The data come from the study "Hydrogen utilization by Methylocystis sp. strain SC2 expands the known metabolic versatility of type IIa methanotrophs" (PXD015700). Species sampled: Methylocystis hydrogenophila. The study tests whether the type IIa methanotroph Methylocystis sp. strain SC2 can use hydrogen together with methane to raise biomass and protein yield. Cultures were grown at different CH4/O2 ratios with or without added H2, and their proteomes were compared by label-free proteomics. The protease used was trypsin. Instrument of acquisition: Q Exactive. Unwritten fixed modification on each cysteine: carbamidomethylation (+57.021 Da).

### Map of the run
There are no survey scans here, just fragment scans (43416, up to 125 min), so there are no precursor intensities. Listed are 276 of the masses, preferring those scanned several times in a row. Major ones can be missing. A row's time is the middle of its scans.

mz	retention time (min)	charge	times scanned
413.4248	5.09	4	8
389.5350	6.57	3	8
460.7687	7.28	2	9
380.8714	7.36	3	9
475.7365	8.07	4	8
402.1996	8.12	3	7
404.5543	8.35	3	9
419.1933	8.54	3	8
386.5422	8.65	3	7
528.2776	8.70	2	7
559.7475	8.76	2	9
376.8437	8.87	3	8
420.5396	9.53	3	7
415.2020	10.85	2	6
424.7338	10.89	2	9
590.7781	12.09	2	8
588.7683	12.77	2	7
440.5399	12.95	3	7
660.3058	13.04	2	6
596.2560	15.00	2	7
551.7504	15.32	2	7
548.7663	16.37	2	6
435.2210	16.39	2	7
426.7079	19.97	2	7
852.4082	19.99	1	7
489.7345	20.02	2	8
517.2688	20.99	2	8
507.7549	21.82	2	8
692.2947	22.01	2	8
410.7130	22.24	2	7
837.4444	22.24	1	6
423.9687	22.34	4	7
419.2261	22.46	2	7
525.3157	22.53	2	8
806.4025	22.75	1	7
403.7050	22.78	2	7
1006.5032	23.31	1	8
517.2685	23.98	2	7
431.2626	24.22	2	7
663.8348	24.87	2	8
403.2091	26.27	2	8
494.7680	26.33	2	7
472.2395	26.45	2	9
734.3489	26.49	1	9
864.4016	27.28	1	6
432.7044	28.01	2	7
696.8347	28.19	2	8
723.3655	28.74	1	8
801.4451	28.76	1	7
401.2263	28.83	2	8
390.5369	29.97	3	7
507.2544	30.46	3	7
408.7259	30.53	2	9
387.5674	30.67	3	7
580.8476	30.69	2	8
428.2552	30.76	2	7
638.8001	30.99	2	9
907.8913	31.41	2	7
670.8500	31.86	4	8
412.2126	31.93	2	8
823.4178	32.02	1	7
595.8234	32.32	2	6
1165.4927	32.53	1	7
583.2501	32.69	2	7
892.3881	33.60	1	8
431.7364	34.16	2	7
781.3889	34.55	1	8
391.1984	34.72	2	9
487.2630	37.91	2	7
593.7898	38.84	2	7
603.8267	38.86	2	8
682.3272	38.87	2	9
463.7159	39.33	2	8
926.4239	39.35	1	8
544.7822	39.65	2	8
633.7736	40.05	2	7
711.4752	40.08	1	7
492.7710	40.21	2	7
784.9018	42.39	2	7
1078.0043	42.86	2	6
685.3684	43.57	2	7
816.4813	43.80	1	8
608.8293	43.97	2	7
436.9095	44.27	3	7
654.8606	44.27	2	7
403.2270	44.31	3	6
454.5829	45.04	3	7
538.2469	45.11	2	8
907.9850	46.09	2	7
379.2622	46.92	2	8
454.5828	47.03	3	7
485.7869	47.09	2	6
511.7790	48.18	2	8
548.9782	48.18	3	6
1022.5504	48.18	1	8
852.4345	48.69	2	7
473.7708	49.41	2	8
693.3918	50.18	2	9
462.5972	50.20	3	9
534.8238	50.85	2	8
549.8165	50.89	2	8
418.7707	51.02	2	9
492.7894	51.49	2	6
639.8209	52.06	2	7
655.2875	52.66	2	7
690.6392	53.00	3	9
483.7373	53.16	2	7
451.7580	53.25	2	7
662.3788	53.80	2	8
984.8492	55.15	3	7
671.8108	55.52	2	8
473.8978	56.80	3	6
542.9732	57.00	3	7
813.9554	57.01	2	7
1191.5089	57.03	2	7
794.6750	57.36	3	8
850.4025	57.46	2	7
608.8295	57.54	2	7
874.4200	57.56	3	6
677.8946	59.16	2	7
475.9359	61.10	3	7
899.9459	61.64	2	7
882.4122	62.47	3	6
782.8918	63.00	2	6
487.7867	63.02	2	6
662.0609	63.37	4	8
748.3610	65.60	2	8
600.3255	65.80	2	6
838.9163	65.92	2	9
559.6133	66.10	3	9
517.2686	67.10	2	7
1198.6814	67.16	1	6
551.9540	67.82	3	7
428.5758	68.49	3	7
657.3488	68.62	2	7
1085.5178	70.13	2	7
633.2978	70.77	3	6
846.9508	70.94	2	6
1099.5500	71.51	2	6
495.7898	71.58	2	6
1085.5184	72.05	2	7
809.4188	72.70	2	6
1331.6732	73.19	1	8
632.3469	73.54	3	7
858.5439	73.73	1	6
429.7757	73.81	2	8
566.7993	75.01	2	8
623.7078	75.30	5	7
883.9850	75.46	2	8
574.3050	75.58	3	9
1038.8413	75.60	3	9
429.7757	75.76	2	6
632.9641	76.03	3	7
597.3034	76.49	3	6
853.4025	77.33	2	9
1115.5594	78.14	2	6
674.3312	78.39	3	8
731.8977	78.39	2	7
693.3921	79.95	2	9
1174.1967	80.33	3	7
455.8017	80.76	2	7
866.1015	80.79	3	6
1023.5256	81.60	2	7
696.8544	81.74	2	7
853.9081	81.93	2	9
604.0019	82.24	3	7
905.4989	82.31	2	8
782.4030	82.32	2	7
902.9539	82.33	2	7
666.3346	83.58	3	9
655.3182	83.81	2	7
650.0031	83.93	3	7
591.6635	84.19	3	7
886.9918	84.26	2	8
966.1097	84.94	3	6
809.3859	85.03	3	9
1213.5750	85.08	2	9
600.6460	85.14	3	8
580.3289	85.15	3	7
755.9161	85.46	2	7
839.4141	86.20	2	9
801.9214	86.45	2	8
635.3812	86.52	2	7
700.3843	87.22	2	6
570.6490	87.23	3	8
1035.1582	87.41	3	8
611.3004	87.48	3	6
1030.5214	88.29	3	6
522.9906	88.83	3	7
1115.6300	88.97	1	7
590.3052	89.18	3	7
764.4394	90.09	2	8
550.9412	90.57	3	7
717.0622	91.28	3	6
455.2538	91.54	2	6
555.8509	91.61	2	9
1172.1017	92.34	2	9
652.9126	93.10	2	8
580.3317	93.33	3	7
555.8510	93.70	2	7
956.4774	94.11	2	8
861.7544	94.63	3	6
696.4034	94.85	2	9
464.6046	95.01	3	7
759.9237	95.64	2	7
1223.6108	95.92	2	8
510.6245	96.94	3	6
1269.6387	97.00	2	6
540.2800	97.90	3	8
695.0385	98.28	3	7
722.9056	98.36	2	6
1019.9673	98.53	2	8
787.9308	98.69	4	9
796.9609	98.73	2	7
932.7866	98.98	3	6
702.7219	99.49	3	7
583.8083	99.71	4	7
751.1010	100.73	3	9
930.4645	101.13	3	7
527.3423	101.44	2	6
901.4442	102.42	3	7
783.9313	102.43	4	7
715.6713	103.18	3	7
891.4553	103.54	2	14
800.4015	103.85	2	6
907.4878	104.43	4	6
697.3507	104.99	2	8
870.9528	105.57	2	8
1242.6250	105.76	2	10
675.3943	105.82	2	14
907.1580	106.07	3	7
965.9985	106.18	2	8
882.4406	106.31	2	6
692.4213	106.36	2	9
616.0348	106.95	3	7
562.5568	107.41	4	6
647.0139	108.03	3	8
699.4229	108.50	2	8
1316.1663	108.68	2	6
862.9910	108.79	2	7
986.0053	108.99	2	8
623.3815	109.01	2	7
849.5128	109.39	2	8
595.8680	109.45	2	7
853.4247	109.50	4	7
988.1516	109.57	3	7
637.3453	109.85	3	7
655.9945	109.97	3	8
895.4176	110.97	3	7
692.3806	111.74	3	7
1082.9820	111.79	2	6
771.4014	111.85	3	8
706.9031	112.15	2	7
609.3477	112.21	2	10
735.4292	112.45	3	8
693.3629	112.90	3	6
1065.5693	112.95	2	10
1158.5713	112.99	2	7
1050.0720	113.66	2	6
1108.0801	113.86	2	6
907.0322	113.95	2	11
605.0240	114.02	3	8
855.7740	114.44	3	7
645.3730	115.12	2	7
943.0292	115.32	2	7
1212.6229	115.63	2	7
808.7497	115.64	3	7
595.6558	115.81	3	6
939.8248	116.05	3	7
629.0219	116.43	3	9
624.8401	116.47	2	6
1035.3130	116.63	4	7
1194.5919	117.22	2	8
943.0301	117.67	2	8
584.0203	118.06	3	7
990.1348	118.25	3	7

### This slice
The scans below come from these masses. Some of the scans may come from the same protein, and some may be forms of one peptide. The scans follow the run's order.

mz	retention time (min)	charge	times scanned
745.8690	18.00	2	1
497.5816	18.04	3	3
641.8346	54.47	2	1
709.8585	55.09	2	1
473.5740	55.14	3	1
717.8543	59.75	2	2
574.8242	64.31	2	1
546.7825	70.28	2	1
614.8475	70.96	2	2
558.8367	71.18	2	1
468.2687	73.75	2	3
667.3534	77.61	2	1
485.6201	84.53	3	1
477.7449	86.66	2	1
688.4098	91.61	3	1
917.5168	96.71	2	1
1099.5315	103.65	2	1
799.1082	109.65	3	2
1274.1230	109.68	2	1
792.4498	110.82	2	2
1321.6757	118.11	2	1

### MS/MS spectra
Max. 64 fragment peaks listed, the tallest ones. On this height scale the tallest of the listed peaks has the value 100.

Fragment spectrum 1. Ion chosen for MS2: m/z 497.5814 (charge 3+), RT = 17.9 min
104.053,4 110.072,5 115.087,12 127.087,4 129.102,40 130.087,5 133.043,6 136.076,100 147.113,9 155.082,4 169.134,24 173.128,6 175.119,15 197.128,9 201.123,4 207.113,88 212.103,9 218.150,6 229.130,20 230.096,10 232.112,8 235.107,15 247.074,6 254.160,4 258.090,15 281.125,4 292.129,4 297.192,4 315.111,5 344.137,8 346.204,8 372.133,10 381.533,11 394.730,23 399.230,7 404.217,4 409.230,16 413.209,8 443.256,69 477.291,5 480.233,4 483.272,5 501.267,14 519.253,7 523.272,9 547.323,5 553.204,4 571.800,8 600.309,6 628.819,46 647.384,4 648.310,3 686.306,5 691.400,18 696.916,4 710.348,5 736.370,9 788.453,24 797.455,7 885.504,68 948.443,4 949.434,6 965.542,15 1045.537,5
Candidate peptides:
  AYGGPCPPPGKPHR	0.99
Identified fragments:
104.053,4(?) 110.072,5(imm H) 115.087,12(?) 127.087,4(int GP-CO) 129.102,40(?) 130.087,5(?) 133.043,6(imm C(cam)) 136.076,100(imm Y) 147.113,9(?) 155.082,4(int GP) 169.134,24(?) 173.128,6(?) 175.119,15(y1) 197.128,9(?) 201.123,4(?) 207.113,88(a2) 212.103,9(int GGP) 218.150,6(?) 229.130,20(?) 230.096,10(int PC-CO) 232.112,8(?) 235.107,15(b2) 247.074,6(?) 254.160,4(?) 258.090,15(int PC) 281.125,4(?) 292.129,4(b3) 297.192,4(?) 315.111,5(int GPC) 344.137,8(?) 346.204,8(y6²⁺) 372.133,10(int GGPC) 381.533,11(?) 394.730,23(y7²⁺) 399.230,7(?) 404.217,4(?) 409.230,16(y3) 413.209,8(?) 443.256,69(y8²⁺) 477.291,5(?) 480.233,4(?) 483.272,5(?) 501.267,14(?) 519.253,7(?) 523.272,9(y9²⁺) 547.323,5(?) 553.204,4(?) 571.800,8(y10²⁺) 600.309,6(y11²⁺) 628.819,46(y12²⁺) 647.384,4(?) 648.310,3(?) 686.306,5(?) 691.400,18(y6) 696.916,4(?) 710.348,5(y13²⁺) 736.370,9(?) 788.453,24(y7) 797.455,7(?) 885.504,68(y8) 948.443,4(?) 949.434,6(?) 965.542,15(?) 1045.537,5(y9)

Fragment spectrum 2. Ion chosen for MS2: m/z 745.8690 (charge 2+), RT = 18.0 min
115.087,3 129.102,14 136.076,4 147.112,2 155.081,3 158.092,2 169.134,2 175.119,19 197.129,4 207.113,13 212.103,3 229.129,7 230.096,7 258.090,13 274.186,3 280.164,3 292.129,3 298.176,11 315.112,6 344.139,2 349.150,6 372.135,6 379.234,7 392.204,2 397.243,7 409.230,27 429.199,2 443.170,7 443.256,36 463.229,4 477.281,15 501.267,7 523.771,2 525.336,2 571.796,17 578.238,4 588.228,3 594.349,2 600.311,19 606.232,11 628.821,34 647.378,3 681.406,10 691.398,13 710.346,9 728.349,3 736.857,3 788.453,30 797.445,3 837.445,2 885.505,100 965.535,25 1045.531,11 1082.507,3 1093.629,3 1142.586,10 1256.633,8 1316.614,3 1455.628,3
Same neutral mass as scan 1, at another charge and at about the same time. Recurring here: that scan's y7, y8, y8²⁺, y9, y10²⁺, y11²⁺, y12²⁺ and y13²⁺.
Candidate peptides:
  AYGGPCPPPGKPHR	0.99
Identified fragments:
115.087,3(?) 129.102,14(?) 136.076,4(imm Y) 147.112,2(?) 155.081,3(int GP) 158.092,2(y1-NH3) 169.134,2(?) 175.119,19(y1) 197.129,4(?) 207.113,13(a2) 212.103,3(int GGP) 229.129,7(?) 230.096,7(int PC-CO) 258.090,13(int PC) 274.186,3(?) 280.164,3(?) 292.129,3(b3) 298.176,11(?) 315.112,6(int GPC) 344.139,2(?) 349.150,6(b4) 372.135,6(int GGPC) 379.234,7(?) 392.204,2(y3-NH3) 397.243,7(?) 409.230,27(y3) 429.199,2(?) 443.170,7(?) 443.256,36(y8²⁺) 463.229,4(?) 477.281,15(int PPPGK) 501.267,7(?) 523.771,2(?) 525.336,2(?) 571.796,17(y10²⁺) 578.238,4(a6) 588.228,3(b6-H2O) 594.349,2(y5) 600.311,19(y11²⁺) 606.232,11(b6) 628.821,34(y12²⁺) 647.378,3(?) 681.406,10(?) 691.398,13(y6) 710.346,9(y13²⁺) 728.349,3(?) 736.857,3(prec-H2O²⁺) 788.453,30(y7) 797.445,3(?) 837.445,2(?) 885.505,100(y8) 965.535,25(?) 1045.531,11(y9) 1082.507,3(b11) 1093.629,3(?) 1142.586,10(y10) 1256.633,8(y12) 1316.614,3(b13) 1455.628,3(?)

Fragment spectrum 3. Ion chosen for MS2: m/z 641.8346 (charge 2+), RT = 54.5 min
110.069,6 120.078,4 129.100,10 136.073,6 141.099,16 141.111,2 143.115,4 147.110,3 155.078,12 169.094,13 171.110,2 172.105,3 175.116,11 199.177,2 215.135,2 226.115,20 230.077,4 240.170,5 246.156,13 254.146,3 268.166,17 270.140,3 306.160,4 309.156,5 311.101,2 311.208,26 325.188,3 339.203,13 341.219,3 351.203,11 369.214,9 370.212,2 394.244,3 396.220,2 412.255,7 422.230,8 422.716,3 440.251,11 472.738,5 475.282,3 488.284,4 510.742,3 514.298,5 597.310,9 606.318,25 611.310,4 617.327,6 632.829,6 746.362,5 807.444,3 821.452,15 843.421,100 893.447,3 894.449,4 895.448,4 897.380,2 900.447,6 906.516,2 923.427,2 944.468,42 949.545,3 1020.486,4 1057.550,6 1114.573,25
Candidate peptides:
  APGLTPEELEAR	0.99
Identified fragments:
110.069,6(?) 120.078,4(?) 129.100,10(?) 136.073,6(?) 141.099,16(?) 141.111,2(?) 143.115,4(?) 147.110,3(?) 155.078,12(?) 169.094,13(b2) 171.110,2(?) 172.105,3(?) 175.116,11(y1) 199.177,2(?) 215.135,2(?) 226.115,20(b3) 230.077,4(?) 240.170,5(?) 246.156,13(y2) 254.146,3(?) 268.166,17(int PGL) 270.140,3(?) 306.160,4(?) 309.156,5(?) 311.101,2(?) 311.208,26(a4) 325.188,3(?) 339.203,13(b4) 341.219,3(?) 351.203,11(?) 369.214,9(int PGLT) 370.212,2(?) 394.244,3(?) 396.220,2(?) 412.255,7(a5) 422.230,8(?) 422.716,3(?) 440.251,11(b5) 472.738,5(y8²⁺) 475.282,3(?) 488.284,4(y4) 510.742,3(?) 514.298,5(?) 597.310,9(y11-H2O²⁺) 606.318,25(y11²⁺) 611.310,4(?) 617.327,6(y5) 632.829,6(prec-H2O²⁺) 746.362,5(y6) 807.444,3(?) 821.452,15(?) 843.421,100(y7) 893.447,3(?) 894.449,4(?) 895.448,4(?) 897.380,2(?) 900.447,6(?) 906.516,2(?) 923.427,2(?) 944.468,42(y8) 949.545,3(?) 1020.486,4(?) 1057.550,6(y9) 1114.573,25(y10)

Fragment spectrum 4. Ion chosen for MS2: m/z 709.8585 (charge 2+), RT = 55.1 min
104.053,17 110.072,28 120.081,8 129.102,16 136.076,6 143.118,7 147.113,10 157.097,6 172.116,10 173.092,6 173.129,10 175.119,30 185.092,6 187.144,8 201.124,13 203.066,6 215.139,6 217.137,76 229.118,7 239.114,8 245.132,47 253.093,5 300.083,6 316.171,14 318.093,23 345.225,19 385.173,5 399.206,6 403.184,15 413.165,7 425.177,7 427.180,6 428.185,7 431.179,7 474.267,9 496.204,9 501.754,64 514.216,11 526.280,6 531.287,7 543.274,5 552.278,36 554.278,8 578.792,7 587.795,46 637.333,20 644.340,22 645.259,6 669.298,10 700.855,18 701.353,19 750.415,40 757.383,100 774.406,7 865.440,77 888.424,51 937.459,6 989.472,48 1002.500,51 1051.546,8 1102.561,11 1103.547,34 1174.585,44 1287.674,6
Candidate peptides:
  MLATHDLYEGIR	0.99
Identified fragments:
104.053,17(imm M) 110.072,28(imm H) 120.081,8(?) 129.102,16(?) 136.076,6(imm Y) 143.118,7(?) 147.113,10(?) 157.097,6(?) 172.116,10(?) 173.092,6(int AT) 173.129,10(?) 175.119,30(y1) 185.092,6(?) 187.144,8(?) 201.124,13(int DL-CO) 203.066,6(?) 215.139,6(?) 217.137,76(a2) 229.118,7(int DL) 239.114,8(int TH) 245.132,47(b2) 253.093,5(int HD) 300.083,6(?) 316.171,14(b3) 318.093,23(?) 345.225,19(y3) 385.173,5(?) 399.206,6(b4-H2O) 403.184,15(?) 413.165,7(?) 425.177,7(int ATHD) 427.180,6(?) 428.185,7(?) 431.179,7(?) 474.267,9(y4) 496.204,9(?) 501.754,64(y8²⁺) 514.216,11(?) 526.280,6(a5) 531.287,7(?) 543.274,5(y9-H2O²⁺) 552.278,36(y9²⁺) 554.278,8(b5) 578.792,7(y10-H2O²⁺) 587.795,46(y10²⁺) 637.333,20(y5) 644.340,22(y11²⁺) 645.259,6(?) 669.298,10(b6) 700.855,18(prec-H2O²⁺) 701.353,19(prec-H2O²⁺ 13C) 750.415,40(y6) 757.383,100(?) 774.406,7(?) 865.440,77(y7) 888.424,51(?) 937.459,6(?) 989.472,48(?) 1002.500,51(y8) 1051.546,8(?) 1102.561,11(?) 1103.547,34(y9) 1174.585,44(y10) 1287.674,6(y11)

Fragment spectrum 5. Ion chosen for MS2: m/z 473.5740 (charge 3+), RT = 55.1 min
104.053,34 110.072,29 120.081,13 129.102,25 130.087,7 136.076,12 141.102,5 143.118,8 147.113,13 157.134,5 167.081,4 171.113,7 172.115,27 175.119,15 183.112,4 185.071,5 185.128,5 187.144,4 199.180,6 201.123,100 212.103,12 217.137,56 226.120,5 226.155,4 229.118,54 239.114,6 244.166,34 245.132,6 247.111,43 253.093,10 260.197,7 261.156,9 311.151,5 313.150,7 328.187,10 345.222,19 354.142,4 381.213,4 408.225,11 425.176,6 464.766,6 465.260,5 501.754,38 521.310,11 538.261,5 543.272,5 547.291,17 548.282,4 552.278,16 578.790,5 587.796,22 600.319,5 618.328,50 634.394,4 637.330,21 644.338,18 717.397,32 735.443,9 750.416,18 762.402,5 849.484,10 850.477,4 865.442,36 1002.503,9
The same neutral mass as scan 4, in a different charge state and at about the same time. Recurring here: that scan's y5, y6, y7, y8, y8²⁺, y9²⁺, y10²⁺ and y11²⁺.
Candidate peptides:
  MLATHDLYEGIR	0.99
Identified fragments:
104.053,34(imm M) 110.072,29(imm H) 120.081,13(?) 129.102,25(?) 130.087,7(?) 136.076,12(imm Y) 141.102,5(?) 143.118,8(?) 147.113,13(?) 157.134,5(?) 167.081,4(?) 171.113,7(?) 172.115,27(?) 175.119,15(y1) 183.112,4(?) 185.071,5(?) 185.128,5(?) 187.144,4(?) 199.180,6(?) 201.123,100(?) 212.103,12(?) 217.137,56(a2) 226.120,5(?) 226.155,4(?) 229.118,54(?) 239.114,6(?) 244.166,34(?) 245.132,6(b2) 247.111,43(?) 253.093,10(?) 260.197,7(?) 261.156,9(?) 311.151,5(?) 313.150,7(?) 328.187,10(?) 345.222,19(y3) 354.142,4(int THD) 381.213,4(?) 408.225,11(?) 425.176,6(int ATHD) 464.766,6(?) 465.260,5(?) 501.754,38(y8²⁺) 521.310,11(?) 538.261,5(?) 543.272,5(y9-H2O²⁺) 547.291,17(?) 548.282,4(?) 552.278,16(y9²⁺) 578.790,5(y10-H2O²⁺) 587.796,22(y10²⁺) 600.319,5(?) 618.328,50(?) 634.394,4(?) 637.330,21(y5) 644.338,18(y11²⁺) 717.397,32(?) 735.443,9(?) 750.416,18(y6) 762.402,5(?) 849.484,10(?) 850.477,4(?) 865.442,36(y7) 1002.503,9(y8)

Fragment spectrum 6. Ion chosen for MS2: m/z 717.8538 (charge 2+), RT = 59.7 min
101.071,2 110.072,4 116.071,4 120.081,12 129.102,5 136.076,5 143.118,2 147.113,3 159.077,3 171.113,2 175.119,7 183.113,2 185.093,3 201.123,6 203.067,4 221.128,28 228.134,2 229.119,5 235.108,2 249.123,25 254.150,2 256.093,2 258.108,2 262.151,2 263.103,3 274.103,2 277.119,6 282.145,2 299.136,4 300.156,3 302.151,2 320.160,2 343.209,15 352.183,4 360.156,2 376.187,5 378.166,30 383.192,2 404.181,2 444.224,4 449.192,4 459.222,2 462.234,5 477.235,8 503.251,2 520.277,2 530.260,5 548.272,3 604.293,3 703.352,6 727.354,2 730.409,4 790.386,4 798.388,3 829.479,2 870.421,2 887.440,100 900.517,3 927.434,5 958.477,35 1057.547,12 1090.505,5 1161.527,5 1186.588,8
Candidate peptides:
  TFEVAPSPSAMAAR	0.85
Identified fragments:
101.071,2(?) 110.072,4(?) 116.071,4(?) 120.081,12(imm F) 129.102,5(?) 136.076,5(?) 143.118,2(int VA-CO) 147.113,3(?) 159.077,3(int SA) 171.113,2(int VA) 175.119,7(y1) 183.113,2(?) 185.093,3(int PS) 201.123,6(int EV-CO) 203.067,4(?) 221.128,28(a2) 228.134,2(?) 229.119,5(int EV) 235.108,2(?) 249.123,25(b2) 254.150,2(?) 256.093,2(?) 258.108,2(?) 262.151,2(?) 263.103,3(?) 274.103,2(?) 277.119,6(int FE) 282.145,2(int PSP) 299.136,4(?) 300.156,3(int EVA) 302.151,2(?) 320.160,2(?) 343.209,15(?) 352.183,4(y7²⁺) 360.156,2(b3-H2O) 376.187,5(int FEV) 378.166,30(b3) 383.192,2(?) 404.181,2(?) 444.224,4(y9²⁺) 449.192,4(?) 459.222,2(b4-H2O) 462.234,5(?) 477.235,8(b4) 503.251,2(?) 520.277,2(a5) 530.260,5(b5-H2O) 548.272,3(b5) 604.293,3(?) 703.352,6(y7) 727.354,2(?) 730.409,4(?) 790.386,4(y8) 798.388,3(?) 829.479,2(?) 870.421,2(y9-NH3) 887.440,100(y9) 900.517,3(?) 927.434,5(?) 958.477,35(y10) 1057.547,12(y11) 1090.505,5(?) 1161.527,5(?) 1186.588,8(y12)

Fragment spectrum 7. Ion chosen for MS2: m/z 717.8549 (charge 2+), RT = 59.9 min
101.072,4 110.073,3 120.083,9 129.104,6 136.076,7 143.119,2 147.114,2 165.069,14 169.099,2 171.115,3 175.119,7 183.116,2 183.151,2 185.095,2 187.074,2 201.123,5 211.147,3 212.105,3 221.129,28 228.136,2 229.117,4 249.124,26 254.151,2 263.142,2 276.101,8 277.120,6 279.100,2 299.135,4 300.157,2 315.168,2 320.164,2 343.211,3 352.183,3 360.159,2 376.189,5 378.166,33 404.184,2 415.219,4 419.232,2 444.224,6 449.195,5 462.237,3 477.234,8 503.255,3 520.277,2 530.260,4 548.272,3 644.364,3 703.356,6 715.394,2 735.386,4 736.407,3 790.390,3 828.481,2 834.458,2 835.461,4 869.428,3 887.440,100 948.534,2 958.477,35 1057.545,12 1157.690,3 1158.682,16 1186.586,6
Same precursor as scan 6 and at about the same time. Recurring here: scan 6's y7, y7²⁺, y8, y9, y9²⁺, y10, y11 and y12.
Candidate peptides:
  TFEVAPSPSAMAAR	0.85
Identified fragments:
101.072,4(?) 110.073,3(?) 120.083,9(imm F) 129.104,6(?) 136.076,7(?) 143.119,2(?) 147.114,2(?) 165.069,14(?) 169.099,2(int AP) 171.115,3(?) 175.119,7(y1) 183.116,2(?) 183.151,2(?) 185.095,2(?) 187.074,2(?) 201.123,5(int EV-CO) 211.147,3(?) 212.105,3(?) 221.129,28(a2) 228.136,2(?) 229.117,4(int EV) 249.124,26(b2) 254.151,2(?) 263.142,2(?) 276.101,8(?) 277.120,6(int FE) 279.100,2(?) 299.135,4(?) 300.157,2(int EVA) 315.168,2(?) 320.164,2(?) 343.211,3(?) 352.183,3(y7²⁺) 360.159,2(b3-H2O) 376.189,5(int FEV) 378.166,33(b3) 404.184,2(?) 415.219,4(?) 419.232,2(?) 444.224,6(y9²⁺) 449.195,5(?) 462.237,3(?) 477.234,8(b4) 503.255,3(?) 520.277,2(a5) 530.260,4(b5-H2O) 548.272,3(b5) 644.364,3(?) 703.356,6(y7) 715.394,2(?) 735.386,4(?) 736.407,3(?) 790.390,3(y8) 828.481,2(?) 834.458,2(?) 835.461,4(?) 869.428,3(y9-H2O) 887.440,100(y9) 948.534,2(?) 958.477,35(y10) 1057.545,12(y11) 1157.690,3(?) 1158.682,16(?) 1186.586,6(y12)

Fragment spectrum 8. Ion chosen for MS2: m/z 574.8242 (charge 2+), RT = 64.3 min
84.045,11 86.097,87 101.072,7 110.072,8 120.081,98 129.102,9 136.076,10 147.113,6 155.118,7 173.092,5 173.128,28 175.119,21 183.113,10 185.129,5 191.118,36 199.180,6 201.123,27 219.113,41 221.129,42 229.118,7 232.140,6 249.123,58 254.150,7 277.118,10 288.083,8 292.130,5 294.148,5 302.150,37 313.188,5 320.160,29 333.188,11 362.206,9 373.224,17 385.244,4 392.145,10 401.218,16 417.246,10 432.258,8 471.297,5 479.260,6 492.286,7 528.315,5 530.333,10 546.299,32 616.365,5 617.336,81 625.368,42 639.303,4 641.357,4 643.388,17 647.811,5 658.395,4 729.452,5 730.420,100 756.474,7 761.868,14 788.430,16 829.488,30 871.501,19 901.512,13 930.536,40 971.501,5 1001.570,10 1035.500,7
Candidate peptides:
  FATVLANVTGR	0.99
Identified fragments:
84.045,11(?) 86.097,87(imm L/I) 101.072,7(?) 110.072,8(?) 120.081,98(imm F) 129.102,9(?) 136.076,10(?) 147.113,6(?) 155.118,7(?) 173.092,5(int AT) 173.128,28(int TV-CO) 175.119,21(y1) 183.113,10(int TV-H2O) 185.129,5(int LA) 191.118,36(a2) 199.180,6(?) 201.123,27(int TV) 219.113,41(b2) 221.129,42(?) 229.118,7(?) 232.140,6(y2) 249.123,58(?) 254.150,7(?) 277.118,10(?) 288.083,8(?) 292.130,5(?) 294.148,5(?) 302.150,37(b3-H2O) 313.188,5(?) 320.160,29(b3) 333.188,11(y3) 362.206,9(?) 373.224,17(?) 385.244,4(int ATVL) 392.145,10(?) 401.218,16(b4-H2O) 417.246,10(?) 432.258,8(y4) 471.297,5(?) 479.260,6(?) 492.286,7(y10-H2O²⁺) 528.315,5(?) 530.333,10(?) 546.299,32(y5) 616.365,5(?) 617.336,81(y6) 625.368,42(?) 639.303,4(?) 641.357,4(?) 643.388,17(?) 647.811,5(?) 658.395,4(?) 729.452,5(?) 730.420,100(y7) 756.474,7(?) 761.868,14(?) 788.430,16(?) 829.488,30(y8) 871.501,19(?) 901.512,13(?) 930.536,40(y9) 971.501,5(?) 1001.570,10(y10) 1035.500,7(?)
Further peaks fit a co-eluting peptide: TFIYPGPNIK/2 at m/z 575.32, with y1 147.113, b2 249.123, b3 362.206, y5 528.315, y6 625.368, y7 788.430, y8 901.512

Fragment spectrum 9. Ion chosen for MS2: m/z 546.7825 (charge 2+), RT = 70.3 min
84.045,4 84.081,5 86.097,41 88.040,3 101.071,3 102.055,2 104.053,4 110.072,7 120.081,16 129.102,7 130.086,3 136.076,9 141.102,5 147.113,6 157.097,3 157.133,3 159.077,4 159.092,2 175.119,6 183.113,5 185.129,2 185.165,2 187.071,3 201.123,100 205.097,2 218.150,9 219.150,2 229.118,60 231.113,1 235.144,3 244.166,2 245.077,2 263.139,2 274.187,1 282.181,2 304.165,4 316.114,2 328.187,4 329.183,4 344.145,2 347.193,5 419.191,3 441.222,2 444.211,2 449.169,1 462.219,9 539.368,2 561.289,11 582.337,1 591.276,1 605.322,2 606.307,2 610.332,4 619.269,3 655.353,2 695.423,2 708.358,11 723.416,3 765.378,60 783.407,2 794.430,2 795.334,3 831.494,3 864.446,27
Candidate peptides:
  DLVGFVDEAK	0.99
Identified fragments:
84.045,4(imm E-H2O) 84.081,5(imm K-NH3) 86.097,41(imm L/I) 88.040,3(a1) 101.071,3(?) 102.055,2(imm E) 104.053,4(?) 110.072,7(?) 120.081,16(imm F) 129.102,7(y1-H2O) 130.086,3(y1-NH3) 136.076,9(?) 141.102,5(?) 147.113,6(y1) 157.097,3(int VG) 157.133,3(?) 159.077,4(?) 159.092,2(?) 175.119,6(?) 183.113,5(?) 185.129,2(?) 185.165,2(?) 187.071,3(?) 201.123,100(a2) 205.097,2(int GF) 218.150,9(y2) 219.150,2(?) 229.118,60(b2) 231.113,1(?) 235.144,3(?) 244.166,2(?) 245.077,2(int DE) 263.139,2(?) 274.187,1(?) 282.181,2(?) 304.165,4(int VGF) 316.114,2(int DEA) 328.187,4(b3) 329.183,4(y3-H2O) 344.145,2(int VDE) 347.193,5(y3) 419.191,3(int GFVD) 441.222,2(?) 444.211,2(y4-H2O) 449.169,1(?) 462.219,9(y4) 539.368,2(?) 561.289,11(y5) 582.337,1(?) 591.276,1(?) 605.322,2(?) 606.307,2(?) 610.332,4(?) 619.269,3(?) 655.353,2(?) 695.423,2(?) 708.358,11(y6) 723.416,3(?) 765.378,60(y7) 783.407,2(?) 794.430,2(?) 795.334,3(?) 831.494,3(?) 864.446,27(y8)
Further peaks fit a co-eluting peptide: RDPIAGLMQTIHER/3 at m/z 546.29, with y1 175.119, y3 441.222, b6 610.332, y5 655.353, b7 723.416, y6 783.407

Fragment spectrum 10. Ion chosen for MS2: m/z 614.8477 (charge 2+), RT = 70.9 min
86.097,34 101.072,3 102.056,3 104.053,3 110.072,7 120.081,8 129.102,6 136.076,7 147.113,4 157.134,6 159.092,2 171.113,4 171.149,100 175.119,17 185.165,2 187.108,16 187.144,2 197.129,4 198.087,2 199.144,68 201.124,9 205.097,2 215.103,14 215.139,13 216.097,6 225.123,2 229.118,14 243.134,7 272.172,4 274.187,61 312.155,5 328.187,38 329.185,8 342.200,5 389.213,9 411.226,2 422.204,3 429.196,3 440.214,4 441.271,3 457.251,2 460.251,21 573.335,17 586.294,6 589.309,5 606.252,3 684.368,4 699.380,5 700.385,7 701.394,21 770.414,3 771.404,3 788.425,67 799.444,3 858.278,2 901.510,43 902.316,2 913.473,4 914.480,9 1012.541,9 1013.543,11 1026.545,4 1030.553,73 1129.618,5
Candidate peptides:
  VVELSQLADVR	0.99
Identified fragments:
86.097,34(imm L/I) 101.072,3(imm Q) 102.056,3(imm E) 104.053,3(?) 110.072,7(?) 120.081,8(?) 129.102,6(?) 136.076,7(?) 147.113,4(?) 157.134,6(?) 159.092,2(?) 171.113,4(?) 171.149,100(a2) 175.119,17(y1) 185.165,2(?) 187.108,16(int DV-CO) 187.144,2(?) 197.129,4(?) 198.087,2(int SQ-H2O) 199.144,68(b2) 201.124,9(int LS) 205.097,2(?) 215.103,14(int DV) 215.139,13(int EL-CO) 216.097,6(int SQ) 225.123,2(int EL-H2O) 229.118,14(int VE) 243.134,7(int EL) 272.172,4(?) 274.187,61(y2) 312.155,5(?) 328.187,38(b3) 329.185,8(?) 342.200,5(y6-H2O²⁺) 389.213,9(y3) 411.226,2(?) 422.204,3(?) 429.196,3(?) 440.214,4(?) 441.271,3(b4) 457.251,2(?) 460.251,21(y4) 573.335,17(y5) 586.294,6(?) 589.309,5(?) 606.252,3(?) 684.368,4(y6-NH3) 699.380,5(?) 700.385,7(?) 701.394,21(y6) 770.414,3(y7-H2O) 771.404,3(y7-NH3) 788.425,67(y7) 799.444,3(?) 858.278,2(?) 901.510,43(y8) 902.316,2(?) 913.473,4(?) 914.480,9(?) 1012.541,9(y9-H2O) 1013.543,11(y9-H2O 13C) 1026.545,4(?) 1030.553,73(y9) 1129.618,5(y10)

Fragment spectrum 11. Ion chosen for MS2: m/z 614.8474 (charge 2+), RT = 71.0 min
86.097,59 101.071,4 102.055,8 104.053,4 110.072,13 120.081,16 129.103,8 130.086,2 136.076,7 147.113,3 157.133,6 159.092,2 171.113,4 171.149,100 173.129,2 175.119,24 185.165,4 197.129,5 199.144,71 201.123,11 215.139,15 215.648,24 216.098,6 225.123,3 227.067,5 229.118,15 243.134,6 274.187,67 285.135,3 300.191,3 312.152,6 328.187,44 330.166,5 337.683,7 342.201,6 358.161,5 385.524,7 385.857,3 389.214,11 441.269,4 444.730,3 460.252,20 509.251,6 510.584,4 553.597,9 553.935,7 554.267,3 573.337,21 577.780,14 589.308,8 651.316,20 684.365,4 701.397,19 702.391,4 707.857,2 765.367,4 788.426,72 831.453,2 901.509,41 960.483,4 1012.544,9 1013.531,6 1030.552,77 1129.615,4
The same precursor as scan 10 and at about the same time. Recurring here: that scan's y3, y4, y5, y6, y7, y8, y9 and y10.
Candidate peptides:
  VVELSQLADVR	0.99
Identified fragments:
86.097,59(imm L/I) 101.071,4(imm Q) 102.055,8(imm E) 104.053,4(?) 110.072,13(?) 120.081,16(?) 129.103,8(?) 130.086,2(?) 136.076,7(?) 147.113,3(?) 157.133,6(?) 159.092,2(?) 171.113,4(?) 171.149,100(a2) 173.129,2(int LS-CO) 175.119,24(y1) 185.165,4(?) 197.129,5(?) 199.144,71(b2) 201.123,11(int LS) 215.139,15(int EL-CO) 215.648,24(?) 216.098,6(int SQ) 225.123,3(int EL-H2O) 227.067,5(?) 229.118,15(int VE) 243.134,6(int EL) 274.187,67(y2) 285.135,3(?) 300.191,3(a3) 312.152,6(?) 328.187,44(b3) 330.166,5(int ELS) 337.683,7(?) 342.201,6(int VEL) 358.161,5(?) 385.524,7(?) 385.857,3(?) 389.214,11(y3) 441.269,4(b4) 444.730,3(?) 460.252,20(y4) 509.251,6(?) 510.584,4(?) 553.597,9(?) 553.935,7(?) 554.267,3(?) 573.337,21(y5) 577.780,14(?) 589.308,8(?) 651.316,20(?) 684.365,4(y6-NH3) 701.397,19(y6) 702.391,4(?) 707.857,2(?) 765.367,4(?) 788.426,72(y7) 831.453,2(?) 901.509,41(y8) 960.483,4(?) 1012.544,9(y9-H2O) 1013.531,6(y9-NH3) 1030.552,77(y9) 1129.615,4(y10)

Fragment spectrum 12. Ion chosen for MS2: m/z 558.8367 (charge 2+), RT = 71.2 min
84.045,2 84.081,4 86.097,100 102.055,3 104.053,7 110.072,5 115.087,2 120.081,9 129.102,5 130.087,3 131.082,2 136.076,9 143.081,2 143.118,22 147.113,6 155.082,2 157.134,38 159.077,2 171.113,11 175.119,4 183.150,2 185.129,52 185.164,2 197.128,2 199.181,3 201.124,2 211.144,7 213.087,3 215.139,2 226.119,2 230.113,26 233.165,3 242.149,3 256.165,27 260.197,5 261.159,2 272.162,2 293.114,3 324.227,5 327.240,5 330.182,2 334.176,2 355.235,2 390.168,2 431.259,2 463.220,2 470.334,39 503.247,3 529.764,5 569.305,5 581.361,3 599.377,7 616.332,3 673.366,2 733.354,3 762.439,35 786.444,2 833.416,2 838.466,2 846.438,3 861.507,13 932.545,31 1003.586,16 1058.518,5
Candidate peptides:
  LAAVYEPLLK	0.99
Identified fragments:
84.045,2(imm E-H2O) 84.081,4(imm K-NH3) 86.097,100(imm L/I) 102.055,3(imm E) 104.053,7(?) 110.072,5(?) 115.087,2(int AA-CO) 120.081,9(?) 129.102,5(y1-H2O) 130.087,3(y1-NH3) 131.082,2(?) 136.076,9(imm Y) 143.081,2(int AA) 143.118,22(int AV-CO) 147.113,6(y1) 155.082,2(?) 157.134,38(a2) 159.077,2(?) 171.113,11(int AV) 175.119,4(?) 183.150,2(int PL-CO) 185.129,52(b2) 185.164,2(?) 197.128,2(?) 199.181,3(?) 201.124,2(?) 211.144,7(int PL) 213.087,3(?) 215.139,2(?) 226.119,2(?) 230.113,26(?) 233.165,3(?) 242.149,3(int AAV) 256.165,27(b3) 260.197,5(y2) 261.159,2(?) 272.162,2(?) 293.114,3(int YE) 324.227,5(int PLL) 327.240,5(a4) 330.182,2(?) 334.176,2(int AVY) 355.235,2(b4) 390.168,2(int YEP) 431.259,2(y7²⁺) 463.220,2(int AVYE) 470.334,39(y4) 503.247,3(int YEPL) 529.764,5(?) 569.305,5(?) 581.361,3(y5-H2O) 599.377,7(y5) 616.332,3(?) 673.366,2(?) 733.354,3(?) 762.439,35(y6) 786.444,2(?) 833.416,2(?) 838.466,2(?) 846.438,3(?) 861.507,13(y7) 932.545,31(y8) 1003.586,16(y9) 1058.518,5(?)

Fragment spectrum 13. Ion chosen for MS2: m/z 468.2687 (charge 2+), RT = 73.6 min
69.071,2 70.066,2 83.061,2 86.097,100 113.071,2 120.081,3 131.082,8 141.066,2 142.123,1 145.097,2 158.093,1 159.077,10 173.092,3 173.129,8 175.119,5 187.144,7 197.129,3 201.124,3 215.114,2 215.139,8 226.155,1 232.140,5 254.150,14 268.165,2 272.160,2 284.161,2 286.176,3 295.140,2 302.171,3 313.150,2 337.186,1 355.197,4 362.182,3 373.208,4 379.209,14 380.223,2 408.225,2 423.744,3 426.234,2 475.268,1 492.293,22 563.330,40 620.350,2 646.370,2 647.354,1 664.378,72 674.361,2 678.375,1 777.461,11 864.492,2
Candidate peptides:
  ASITALFGR	0.99
Identified fragments:
69.071,2(?) 70.066,2(?) 83.061,2(?) 86.097,100(imm L/I) 113.071,2(?) 120.081,3(imm F) 131.082,8(a2) 141.066,2(b2-H2O) 142.123,1(?) 145.097,2(int TA-CO) 158.093,1(y1-NH3) 159.077,10(b2) 173.092,3(int TA) 173.129,8(int SI-CO) 175.119,5(y1) 187.144,7(int IT-CO) 197.129,3(int IT-H2O) 201.124,3(int SI) 215.114,2(y2-NH3) 215.139,8(int IT) 226.155,1(?) 232.140,5(y2) 254.150,14(b3-H2O) 268.165,2(int ITA-H2O) 272.160,2(b3) 284.161,2(int SIT-H2O) 286.176,3(int ITA) 295.140,2(?) 302.171,3(int SIT) 313.150,2(?) 337.186,1(?) 355.197,4(b4-H2O) 362.182,3(y3-NH3) 373.208,4(b4) 379.209,14(y3) 380.223,2(?) 408.225,2(?) 423.744,3(y8-H2O²⁺) 426.234,2(b5-H2O) 475.268,1(y4-NH3) 492.293,22(y4) 563.330,40(y5) 620.350,2(?) 646.370,2(y6-H2O) 647.354,1(y6-NH3) 664.378,72(y6) 674.361,2(?) 678.375,1(?) 777.461,11(y7) 864.492,2(y8)

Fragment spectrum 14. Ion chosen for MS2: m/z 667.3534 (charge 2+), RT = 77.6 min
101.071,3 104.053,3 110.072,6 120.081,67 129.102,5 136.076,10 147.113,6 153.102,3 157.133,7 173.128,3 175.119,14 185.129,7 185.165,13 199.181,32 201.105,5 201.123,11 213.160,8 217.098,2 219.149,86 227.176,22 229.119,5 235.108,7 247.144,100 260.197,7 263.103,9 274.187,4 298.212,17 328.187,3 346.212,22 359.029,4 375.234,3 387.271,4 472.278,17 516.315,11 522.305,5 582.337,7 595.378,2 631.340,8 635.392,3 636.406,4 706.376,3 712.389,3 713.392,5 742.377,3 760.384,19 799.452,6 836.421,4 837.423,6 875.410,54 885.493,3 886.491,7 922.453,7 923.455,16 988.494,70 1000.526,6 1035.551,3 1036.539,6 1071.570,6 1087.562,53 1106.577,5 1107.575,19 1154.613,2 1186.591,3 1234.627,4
Candidate peptides:
  VFVLDEDEIVR	0.99
Identified fragments:
101.071,3(?) 104.053,3(?) 110.072,6(?) 120.081,67(imm F) 129.102,5(?) 136.076,10(?) 147.113,6(?) 153.102,3(?) 157.133,7(?) 173.128,3(?) 175.119,14(y1) 185.129,7(?) 185.165,13(int VL-CO) 199.181,32(?) 201.105,5(?) 201.123,11(int LD-CO) 213.160,8(int VL) 217.098,2(?) 219.149,86(a2) 227.176,22(?) 229.119,5(int LD) 235.108,7(?) 247.144,100(b2) 260.197,7(?) 263.103,9(?) 274.187,4(y2) 298.212,17(?) 328.187,3(int VLD) 346.212,22(b3) 359.029,4(?) 375.234,3(?) 387.271,4(y3) 472.278,17(?) 516.315,11(y4) 522.305,5(?) 582.337,7(?) 595.378,2(?) 631.340,8(y5) 635.392,3(?) 636.406,4(?) 706.376,3(?) 712.389,3(?) 713.392,5(?) 742.377,3(y6-H2O) 760.384,19(y6) 799.452,6(?) 836.421,4(?) 837.423,6(?) 875.410,54(y7) 885.493,3(?) 886.491,7(?) 922.453,7(?) 923.455,16(?) 988.494,70(y8) 1000.526,6(?) 1035.551,3(?) 1036.539,6(?) 1071.570,6(?) 1087.562,53(y9) 1106.577,5(?) 1107.575,19(?) 1154.613,2(?) 1186.591,3(?) 1234.627,4(y10)
Further peaks fit a co-eluting peptide: LIALSEAYPDLK/2 at m/z 666.87, with y1 147.113, b2 227.176, y2 260.197, b3 298.212, y4 472.278, y6 706.376, y8 922.453, y10 1106.577

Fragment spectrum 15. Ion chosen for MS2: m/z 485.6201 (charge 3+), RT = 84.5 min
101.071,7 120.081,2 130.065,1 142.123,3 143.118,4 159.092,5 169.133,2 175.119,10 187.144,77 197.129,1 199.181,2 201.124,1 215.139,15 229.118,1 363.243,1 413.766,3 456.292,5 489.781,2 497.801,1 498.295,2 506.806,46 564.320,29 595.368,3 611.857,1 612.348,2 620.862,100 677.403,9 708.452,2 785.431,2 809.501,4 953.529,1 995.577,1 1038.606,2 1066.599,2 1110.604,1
Candidate peptides:
  TLLDWTIRPAIR	0.99
Identified fragments:
101.071,7(?) 120.081,2(?) 130.065,1(?) 142.123,3(?) 143.118,4(?) 159.092,5(imm W) 169.133,2(?) 175.119,10(y1) 187.144,77(a2) 197.129,1(b2-H2O) 199.181,2(?) 201.124,1(int LD-CO) 215.139,15(b2) 229.118,1(int LD) 363.243,1(y6²⁺) 413.766,3(y7²⁺) 456.292,5(y4) 489.781,2(?) 497.801,1(y8-H2O²⁺) 498.295,2(y8-NH3²⁺) 506.806,46(y8²⁺) 564.320,29(y9²⁺) 595.368,3(y5-NH3) 611.857,1(y10-H2O²⁺) 612.348,2(y10-NH3²⁺) 620.862,100(y10²⁺) 677.403,9(y11²⁺) 708.452,2(y6-NH3) 785.431,2(?) 809.501,4(y7-NH3) 953.529,1(?) 995.577,1(y8-NH3) 1038.606,2(?) 1066.599,2(?) 1110.604,1(y9-NH3)

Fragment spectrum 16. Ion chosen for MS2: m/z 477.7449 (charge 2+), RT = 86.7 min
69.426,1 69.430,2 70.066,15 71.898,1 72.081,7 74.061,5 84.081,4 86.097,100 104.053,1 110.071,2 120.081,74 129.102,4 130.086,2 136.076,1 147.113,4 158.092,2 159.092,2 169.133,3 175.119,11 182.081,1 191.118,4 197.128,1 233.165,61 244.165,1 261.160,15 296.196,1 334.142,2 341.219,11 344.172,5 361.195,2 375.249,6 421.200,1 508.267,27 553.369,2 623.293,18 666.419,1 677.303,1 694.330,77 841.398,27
Candidate peptides:
  LFADFWR	0.99
Identified fragments:
69.426,1(?) 69.430,2(?) 70.066,15(?) 71.898,1(?) 72.081,7(?) 74.061,5(?) 84.081,4(?) 86.097,100(imm L/I) 104.053,1(?) 110.071,2(?) 120.081,74(imm F) 129.102,4(?) 130.086,2(?) 136.076,1(?) 147.113,4(?) 158.092,2(y1-NH3) 159.092,2(imm W) 169.133,3(?) 175.119,11(y1) 182.081,1(?) 191.118,4(?) 197.128,1(?) 233.165,61(a2) 244.165,1(?) 261.160,15(b2) 296.196,1(?) 334.142,2(int FAD) 341.219,11(?) 344.172,5(y2-NH3) 361.195,2(y2) 375.249,6(?) 421.200,1(y6²⁺) 508.267,27(y3) 553.369,2(?) 623.293,18(y4) 666.419,1(?) 677.303,1(y5-NH3) 694.330,77(y5) 841.398,27(y6)

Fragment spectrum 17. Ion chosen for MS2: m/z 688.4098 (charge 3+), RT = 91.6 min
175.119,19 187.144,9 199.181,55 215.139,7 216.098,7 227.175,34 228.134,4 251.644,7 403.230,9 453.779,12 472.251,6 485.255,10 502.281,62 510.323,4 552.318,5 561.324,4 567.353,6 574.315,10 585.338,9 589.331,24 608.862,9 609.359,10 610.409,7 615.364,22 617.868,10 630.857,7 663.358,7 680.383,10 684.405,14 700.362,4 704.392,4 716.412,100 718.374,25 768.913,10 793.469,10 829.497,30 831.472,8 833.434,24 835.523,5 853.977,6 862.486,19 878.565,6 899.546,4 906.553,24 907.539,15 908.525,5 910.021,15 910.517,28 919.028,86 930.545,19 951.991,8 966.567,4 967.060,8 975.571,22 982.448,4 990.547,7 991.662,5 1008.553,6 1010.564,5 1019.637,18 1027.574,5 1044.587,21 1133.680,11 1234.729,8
Candidate peptides:
  ILLNRPQALNTLTLPMVR	0.99
Identified fragments:
175.119,19(y1) 187.144,9(int TL-CO) 199.181,55(a2) 215.139,7(int TL) 216.098,7(int NT) 227.175,34(b2) 228.134,4(int LN) 251.644,7(y4²⁺) 403.230,9(?) 453.779,12(b8²⁺) 472.251,6(?) 485.255,10(y4-NH3) 502.281,62(y4) 510.323,4(b9²⁺) 552.318,5(?) 561.324,4(?) 567.353,6(?) 574.315,10(?) 585.338,9(?) 589.331,24(?) 608.862,9(b11-H2O²⁺) 609.359,10(b11-NH3²⁺) 610.409,7(b5) 615.364,22(y5) 617.868,10(b11²⁺) 630.857,7(?) 663.358,7(?) 680.383,10(?) 684.405,14(?) 700.362,4(?) 704.392,4(?) 716.412,100(y6) 718.374,25(?) 768.913,10(?) 793.469,10(?) 829.497,30(y7) 831.472,8(?) 833.434,24(?) 835.523,5(b7) 853.977,6(y15-NH3²⁺) 862.486,19(y15²⁺) 878.565,6(?) 899.546,4(?) 906.553,24(b8) 907.539,15(?) 908.525,5(?) 910.021,15(y16-H2O²⁺) 910.517,28(y16-NH3²⁺) 919.028,86(y16²⁺) 930.545,19(y8) 951.991,8(?) 966.567,4(y17-H2O²⁺) 967.060,8(y17-NH3²⁺) 975.571,22(y17²⁺) 982.448,4(?) 990.547,7(?) 991.662,5(?) 1008.553,6(?) 1010.564,5(?) 1019.637,18(b9) 1027.574,5(?) 1044.587,21(y9) 1133.680,11(b10) 1234.729,8(b11)

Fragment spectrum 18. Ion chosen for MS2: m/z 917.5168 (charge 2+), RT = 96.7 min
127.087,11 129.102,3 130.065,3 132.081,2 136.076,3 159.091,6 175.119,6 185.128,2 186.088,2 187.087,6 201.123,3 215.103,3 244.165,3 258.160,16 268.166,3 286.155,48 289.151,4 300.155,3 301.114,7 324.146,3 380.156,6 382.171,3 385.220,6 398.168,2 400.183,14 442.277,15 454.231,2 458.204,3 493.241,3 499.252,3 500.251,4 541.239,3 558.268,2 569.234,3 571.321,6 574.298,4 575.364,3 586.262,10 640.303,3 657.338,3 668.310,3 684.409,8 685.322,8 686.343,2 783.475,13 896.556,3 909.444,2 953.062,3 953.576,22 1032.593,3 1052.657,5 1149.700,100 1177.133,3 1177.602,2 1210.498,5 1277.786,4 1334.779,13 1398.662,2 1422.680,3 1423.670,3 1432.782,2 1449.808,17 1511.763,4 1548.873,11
Candidate peptides:
  VWVDGQPVGIVLEGPIR	0.99
Identified fragments:
127.087,11(?) 129.102,3(?) 130.065,3(?) 132.081,2(?) 136.076,3(?) 159.091,6(imm W) 175.119,6(y1) 185.128,2(?) 186.088,2(int GQ) 187.087,6(?) 201.123,3(?) 215.103,3(int VD) 244.165,3(?) 258.160,16(a2) 268.166,3(int GPI) 286.155,48(b2) 289.151,4(?) 300.155,3(int LEG) 301.114,7(int DGQ) 324.146,3(?) 380.156,6(?) 382.171,3(?) 385.220,6(b3) 398.168,2(int DGQP) 400.183,14(int VDGQ) 442.277,15(y4) 454.231,2(?) 458.204,3(int WVDG) 493.241,3(?) 499.252,3(?) 500.251,4(b4) 541.239,3(?) 558.268,2(?) 569.234,3(?) 571.321,6(y5) 574.298,4(?) 575.364,3(?) 586.262,10(?) 640.303,3(?) 657.338,3(?) 668.310,3(b6-NH3) 684.409,8(y6) 685.322,8(?) 686.343,2(?) 783.475,13(y7) 896.556,3(y8) 909.444,2(?) 953.062,3(?) 953.576,22(y9) 1032.593,3(?) 1052.657,5(y10) 1149.700,100(y11) 1177.133,3(?) 1177.602,2(?) 1210.498,5(?) 1277.786,4(?) 1334.779,13(y13) 1398.662,2(?) 1422.680,3(?) 1423.670,3(?) 1432.782,2(y14-NH3) 1449.808,17(y14) 1511.763,4(?) 1548.873,11(y15)

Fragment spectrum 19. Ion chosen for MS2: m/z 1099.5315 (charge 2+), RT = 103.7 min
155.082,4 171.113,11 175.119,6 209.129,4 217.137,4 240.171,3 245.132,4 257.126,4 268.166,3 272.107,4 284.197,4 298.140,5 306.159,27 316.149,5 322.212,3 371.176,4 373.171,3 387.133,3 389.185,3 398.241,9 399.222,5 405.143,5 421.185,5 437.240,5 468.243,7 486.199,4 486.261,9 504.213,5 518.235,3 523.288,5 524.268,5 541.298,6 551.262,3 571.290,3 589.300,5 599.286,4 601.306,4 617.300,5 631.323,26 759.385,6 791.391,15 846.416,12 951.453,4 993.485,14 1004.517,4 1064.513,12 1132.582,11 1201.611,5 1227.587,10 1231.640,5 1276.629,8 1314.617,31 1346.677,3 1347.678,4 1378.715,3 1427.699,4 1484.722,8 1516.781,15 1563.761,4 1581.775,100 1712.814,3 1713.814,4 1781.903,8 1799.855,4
Candidate peptides:
  AVLDSMPGISYAFSQPIDMR	0.99
Identified fragments:
155.082,4(int PG) 171.113,11(b2) 175.119,6(y1) 209.129,4(?) 217.137,4(?) 240.171,3(?) 245.132,4(?) 257.126,4(?) 268.166,3(int PGI) 272.107,4(?) 284.197,4(b3) 298.140,5(int LDS-H2O) 306.159,27(y2) 316.149,5(int LDS) 322.212,3(?) 371.176,4(?) 373.171,3(?) 387.133,3(?) 389.185,3(?) 398.241,9(?) 399.222,5(b4) 405.143,5(?) 421.185,5(y3) 437.240,5(?) 468.243,7(b5-H2O) 486.199,4(?) 486.261,9(b5) 504.213,5(?) 518.235,3(?) 523.288,5(?) 524.268,5(?) 541.298,6(?) 551.262,3(?) 571.290,3(?) 589.300,5(a6) 599.286,4(b6-H2O) 601.306,4(?) 617.300,5(b6) 631.323,26(y5) 759.385,6(y6) 791.391,15(y14²⁺) 846.416,12(y7) 951.453,4(?) 993.485,14(y8) 1004.517,4(?) 1064.513,12(y9) 1132.582,11(?) 1201.611,5(?) 1227.587,10(y10) 1231.640,5(?) 1276.629,8(?) 1314.617,31(y11) 1346.677,3(?) 1347.678,4(?) 1378.715,3(?) 1427.699,4(y12) 1484.722,8(y13) 1516.781,15(?) 1563.761,4(y14-H2O) 1581.775,100(y14) 1712.814,3(y15) 1713.814,4(y15 13C) 1781.903,8(?) 1799.855,4(y16)

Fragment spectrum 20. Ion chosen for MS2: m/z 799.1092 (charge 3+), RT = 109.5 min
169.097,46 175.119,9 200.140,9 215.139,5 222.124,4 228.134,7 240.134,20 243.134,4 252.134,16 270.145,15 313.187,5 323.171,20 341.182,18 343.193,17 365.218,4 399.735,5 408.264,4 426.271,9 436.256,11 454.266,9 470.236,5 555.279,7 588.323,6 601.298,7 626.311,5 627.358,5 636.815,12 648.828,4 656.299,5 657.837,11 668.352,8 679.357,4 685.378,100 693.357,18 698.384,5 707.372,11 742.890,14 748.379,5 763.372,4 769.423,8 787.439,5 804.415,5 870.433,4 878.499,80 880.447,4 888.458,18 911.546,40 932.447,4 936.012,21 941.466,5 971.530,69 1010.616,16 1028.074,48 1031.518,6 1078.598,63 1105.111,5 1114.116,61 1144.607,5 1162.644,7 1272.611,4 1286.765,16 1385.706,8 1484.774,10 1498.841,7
Candidate peptides: not identified

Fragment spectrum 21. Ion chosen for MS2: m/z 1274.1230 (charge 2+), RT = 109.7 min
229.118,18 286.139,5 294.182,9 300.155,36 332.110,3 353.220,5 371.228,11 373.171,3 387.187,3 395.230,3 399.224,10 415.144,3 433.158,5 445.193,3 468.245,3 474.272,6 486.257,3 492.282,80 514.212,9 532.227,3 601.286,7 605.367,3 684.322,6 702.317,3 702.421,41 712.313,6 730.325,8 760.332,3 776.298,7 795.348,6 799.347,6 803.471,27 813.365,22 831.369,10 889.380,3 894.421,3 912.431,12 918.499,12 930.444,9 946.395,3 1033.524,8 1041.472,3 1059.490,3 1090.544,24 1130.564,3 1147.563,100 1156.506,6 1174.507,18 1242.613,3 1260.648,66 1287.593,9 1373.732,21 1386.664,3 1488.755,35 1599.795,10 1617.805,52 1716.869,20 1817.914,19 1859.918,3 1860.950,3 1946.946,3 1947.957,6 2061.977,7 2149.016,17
Candidate peptides:
  LDAVSDETVEDILAGDDTPLP(ox)AFK	0.35
  LDAVSDETVEDILAGDDTP(ox)LPAFK	0.35
Identified fragments, assuming the first:
229.118,18(b2) 286.139,5(int DAV) 294.182,9(y2) 300.155,36(b3) 332.110,3(int SDE) 353.220,5(?) 371.228,11(a4) 373.171,3(int DAVS) 387.187,3(?) 395.230,3(int PLP(ox)A) 399.224,10(b4) 415.144,3(?) 433.158,5(int SDET) 445.193,3(int DETV) 468.245,3(b5-H2O) 474.272,6(?) 486.257,3(b5) 492.282,80(?) 514.212,9(?) 532.227,3(?) 601.286,7(b6) 605.367,3(?) 684.322,6(?) 702.317,3(?) 702.421,41(?) 712.313,6(b7-H2O) 730.325,8(b7) 760.332,3(?) 776.298,7(?) 795.348,6(?) 799.347,6(?) 803.471,27(?) 813.365,22(b8-H2O) 831.369,10(b8) 889.380,3(?) 894.421,3(?) 912.431,12(b9-H2O) 918.499,12(?) 930.444,9(b9) 946.395,3(?) 1033.524,8(?) 1041.472,3(b10-H2O) 1059.490,3(b10) 1090.544,24(?) 1130.564,3(?) 1147.563,100(y11) 1156.506,6(b11-H2O) 1174.507,18(b11) 1242.613,3(?) 1260.648,66(y12) 1287.593,9(b12) 1373.732,21(y13) 1386.664,3(?) 1488.755,35(y14) 1599.795,10(y15-H2O) 1617.805,52(y15) 1716.869,20(y16) 1817.914,19(y17) 1859.918,3(?) 1860.950,3(?) 1946.946,3(y18) 1947.957,6(y18 13C) 2061.977,7(y19) 2149.016,17(y20)

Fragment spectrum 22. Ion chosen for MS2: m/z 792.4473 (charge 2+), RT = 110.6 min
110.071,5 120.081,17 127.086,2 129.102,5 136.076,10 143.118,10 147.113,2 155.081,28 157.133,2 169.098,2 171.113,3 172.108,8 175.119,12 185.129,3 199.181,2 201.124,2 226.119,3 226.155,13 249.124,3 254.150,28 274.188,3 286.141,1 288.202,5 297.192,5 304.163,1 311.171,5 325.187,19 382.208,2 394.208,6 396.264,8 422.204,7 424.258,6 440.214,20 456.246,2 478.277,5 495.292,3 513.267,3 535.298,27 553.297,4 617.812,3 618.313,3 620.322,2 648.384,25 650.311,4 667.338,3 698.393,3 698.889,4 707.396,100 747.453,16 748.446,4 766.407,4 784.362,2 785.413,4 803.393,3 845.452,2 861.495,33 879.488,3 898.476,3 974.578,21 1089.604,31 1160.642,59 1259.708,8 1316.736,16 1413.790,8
Candidate peptides:
  GLPGVADLNVLGGFVR	0.99
Identified fragments:
110.071,5(?) 120.081,17(imm F) 127.086,2(int PG-CO) 129.102,5(?) 136.076,10(?) 143.118,10(a2) 147.113,2(?) 155.081,28(int PG) 157.133,2(?) 169.098,2(?) 171.113,3(b2) 172.108,8(?) 175.119,12(y1) 185.129,3(?) 199.181,2(?) 201.124,2(?) 226.119,3(?) 226.155,13(?) 249.124,3(?) 254.150,28(int PGV) 274.188,3(y2) 286.141,1(int VAD) 288.202,5(?) 297.192,5(a4) 304.163,1(?) 311.171,5(?) 325.187,19(b4) 382.208,2(?) 394.208,6(?) 396.264,8(a5) 422.204,7(?) 424.258,6(b5) 440.214,20(int PGVAD) 456.246,2(?) 478.277,5(y4) 495.292,3(b6) 513.267,3(?) 535.298,27(y5) 553.297,4(int PGVADL) 617.812,3(?) 618.313,3(?) 620.322,2(?) 648.384,25(y6) 650.311,4(?) 667.338,3(?) 698.393,3(y14-H2O²⁺) 698.889,4(y14-NH3²⁺) 707.396,100(y14²⁺) 747.453,16(y7) 748.446,4(?) 766.407,4(?) 784.362,2(?) 785.413,4(?) 803.393,3(?) 845.452,2(?) 861.495,33(y8) 879.488,3(?) 898.476,3(?) 974.578,21(y9) 1089.604,31(y10) 1160.642,59(y11) 1259.708,8(y12) 1316.736,16(y13) 1413.790,8(y14)

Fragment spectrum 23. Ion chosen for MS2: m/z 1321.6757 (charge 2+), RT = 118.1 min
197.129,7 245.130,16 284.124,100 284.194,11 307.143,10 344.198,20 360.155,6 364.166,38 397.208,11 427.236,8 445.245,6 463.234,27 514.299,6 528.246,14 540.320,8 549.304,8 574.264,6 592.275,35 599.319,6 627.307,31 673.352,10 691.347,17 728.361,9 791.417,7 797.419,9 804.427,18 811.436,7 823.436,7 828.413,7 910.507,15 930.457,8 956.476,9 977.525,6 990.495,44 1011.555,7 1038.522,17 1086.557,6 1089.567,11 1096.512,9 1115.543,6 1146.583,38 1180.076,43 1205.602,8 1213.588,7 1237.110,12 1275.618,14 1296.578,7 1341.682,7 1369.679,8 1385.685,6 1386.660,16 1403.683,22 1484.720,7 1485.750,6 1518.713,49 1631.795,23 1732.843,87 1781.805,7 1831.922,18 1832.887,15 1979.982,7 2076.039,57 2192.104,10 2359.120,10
Candidate peptides: unassigned

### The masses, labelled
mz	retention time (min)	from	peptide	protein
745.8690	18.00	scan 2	AYGGPCPPPGKPHR	YbhB/YbcL family Raf kinase inhibitor-like protein (A0A3G8M1E5)
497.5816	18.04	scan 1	AYGGPCPPPGKPHR	YbhB/YbcL family Raf kinase inhibitor-like protein (A0A3G8M1E5)
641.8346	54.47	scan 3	APGLTPEELEAR	Efflux RND transporter permease subunit (A0ABX6EER7)
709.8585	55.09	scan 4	MLATHDLYEGIR	3-hydroxyisobutyryl-CoA hydrolase (A0A3G8M7J0)
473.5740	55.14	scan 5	MLATHDLYEGIR	3-hydroxyisobutyryl-CoA hydrolase (A0A3G8M7J0)
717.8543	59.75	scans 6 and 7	TFEVAPSPSAMAAR	-
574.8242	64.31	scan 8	FATVLANVTGR	Efflux RND transporter permease subunit (A0ABX6EER7)
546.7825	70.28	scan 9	DLVGFVDEAK	Efflux RND transporter permease subunit (A0ABX6EER7)
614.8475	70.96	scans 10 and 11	VVELSQLADVR	Efflux RND transporter permease subunit (A0ABX6EER7)
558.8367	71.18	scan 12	LAAVYEPLLK	Efflux RND transporter permease subunit (A0ABX6EER7)
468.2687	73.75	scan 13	ASITALFGR	YbhB/YbcL family Raf kinase inhibitor-like protein (A0A3G8M1E5)
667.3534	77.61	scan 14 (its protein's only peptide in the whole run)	VFVLDEDEIVR	Response regulator (A0ABX6EJ78) (rests on one peptide)
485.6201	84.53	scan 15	TLLDWTIRPAIR	Efflux RND transporter permease subunit (A0ABX6EER7)
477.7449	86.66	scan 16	LFADFWR	3-hydroxyisobutyryl-CoA hydrolase (A0A3G8M7J0)
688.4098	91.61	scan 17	ILLNRPQALNTLTLPMVR	3-hydroxyisobutyryl-CoA hydrolase (A0A3G8M7J0)
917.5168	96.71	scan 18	VWVDGQPVGIVLEGPIR	Efflux RND transporter permease subunit (A0ABX6EER7)
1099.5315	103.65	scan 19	AVLDSMPGISYAFSQPIDMR	Efflux RND transporter permease subunit (A0ABX6EER7)
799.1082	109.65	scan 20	unlabelled	-
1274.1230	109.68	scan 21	LDAVSDETVEDILAGDDTPLP(ox)AFK (only a guess)	3-hydroxyisobutyryl-CoA hydrolase (A0A3G8M7J0), if the peptide is right
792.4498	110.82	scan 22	GLPGVADLNVLGGFVR	Efflux RND transporter permease subunit (A0ABX6EER7)
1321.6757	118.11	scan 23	unlabelled	-

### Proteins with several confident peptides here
- Scans 1, 2 and 13: 2 peptides of YbhB/YbcL family Raf kinase inhibitor-like protein (EHO51_02750, A0A3G8M1E5, Methylocystis rosea). These scans cover residues 128-141 and 177-185 of its 185 residues.
- Scans 3, 8, 9, 10, 11, 12, 15, 18, 19 and 22: 9 peptides of Efflux RND transporter permease subunit (F7D13_03795, A0ABX6EER7, Methylocystis rosea). These scans cover residues 53-64, 156-183, 510-519, 640-659, 739-755, 785-795 and 811-831 of its 1048 residues.
- Scans 4, 5, 16 and 17: 3 peptides of 3-hydroxyisobutyryl-CoA hydrolase (EHO51_11175, A0A3G8M7J0, Methylocystis rosea). These scans cover residues 14-31, 78-84 and 294-305 of its 357 residues. Scan 21 may belong here too.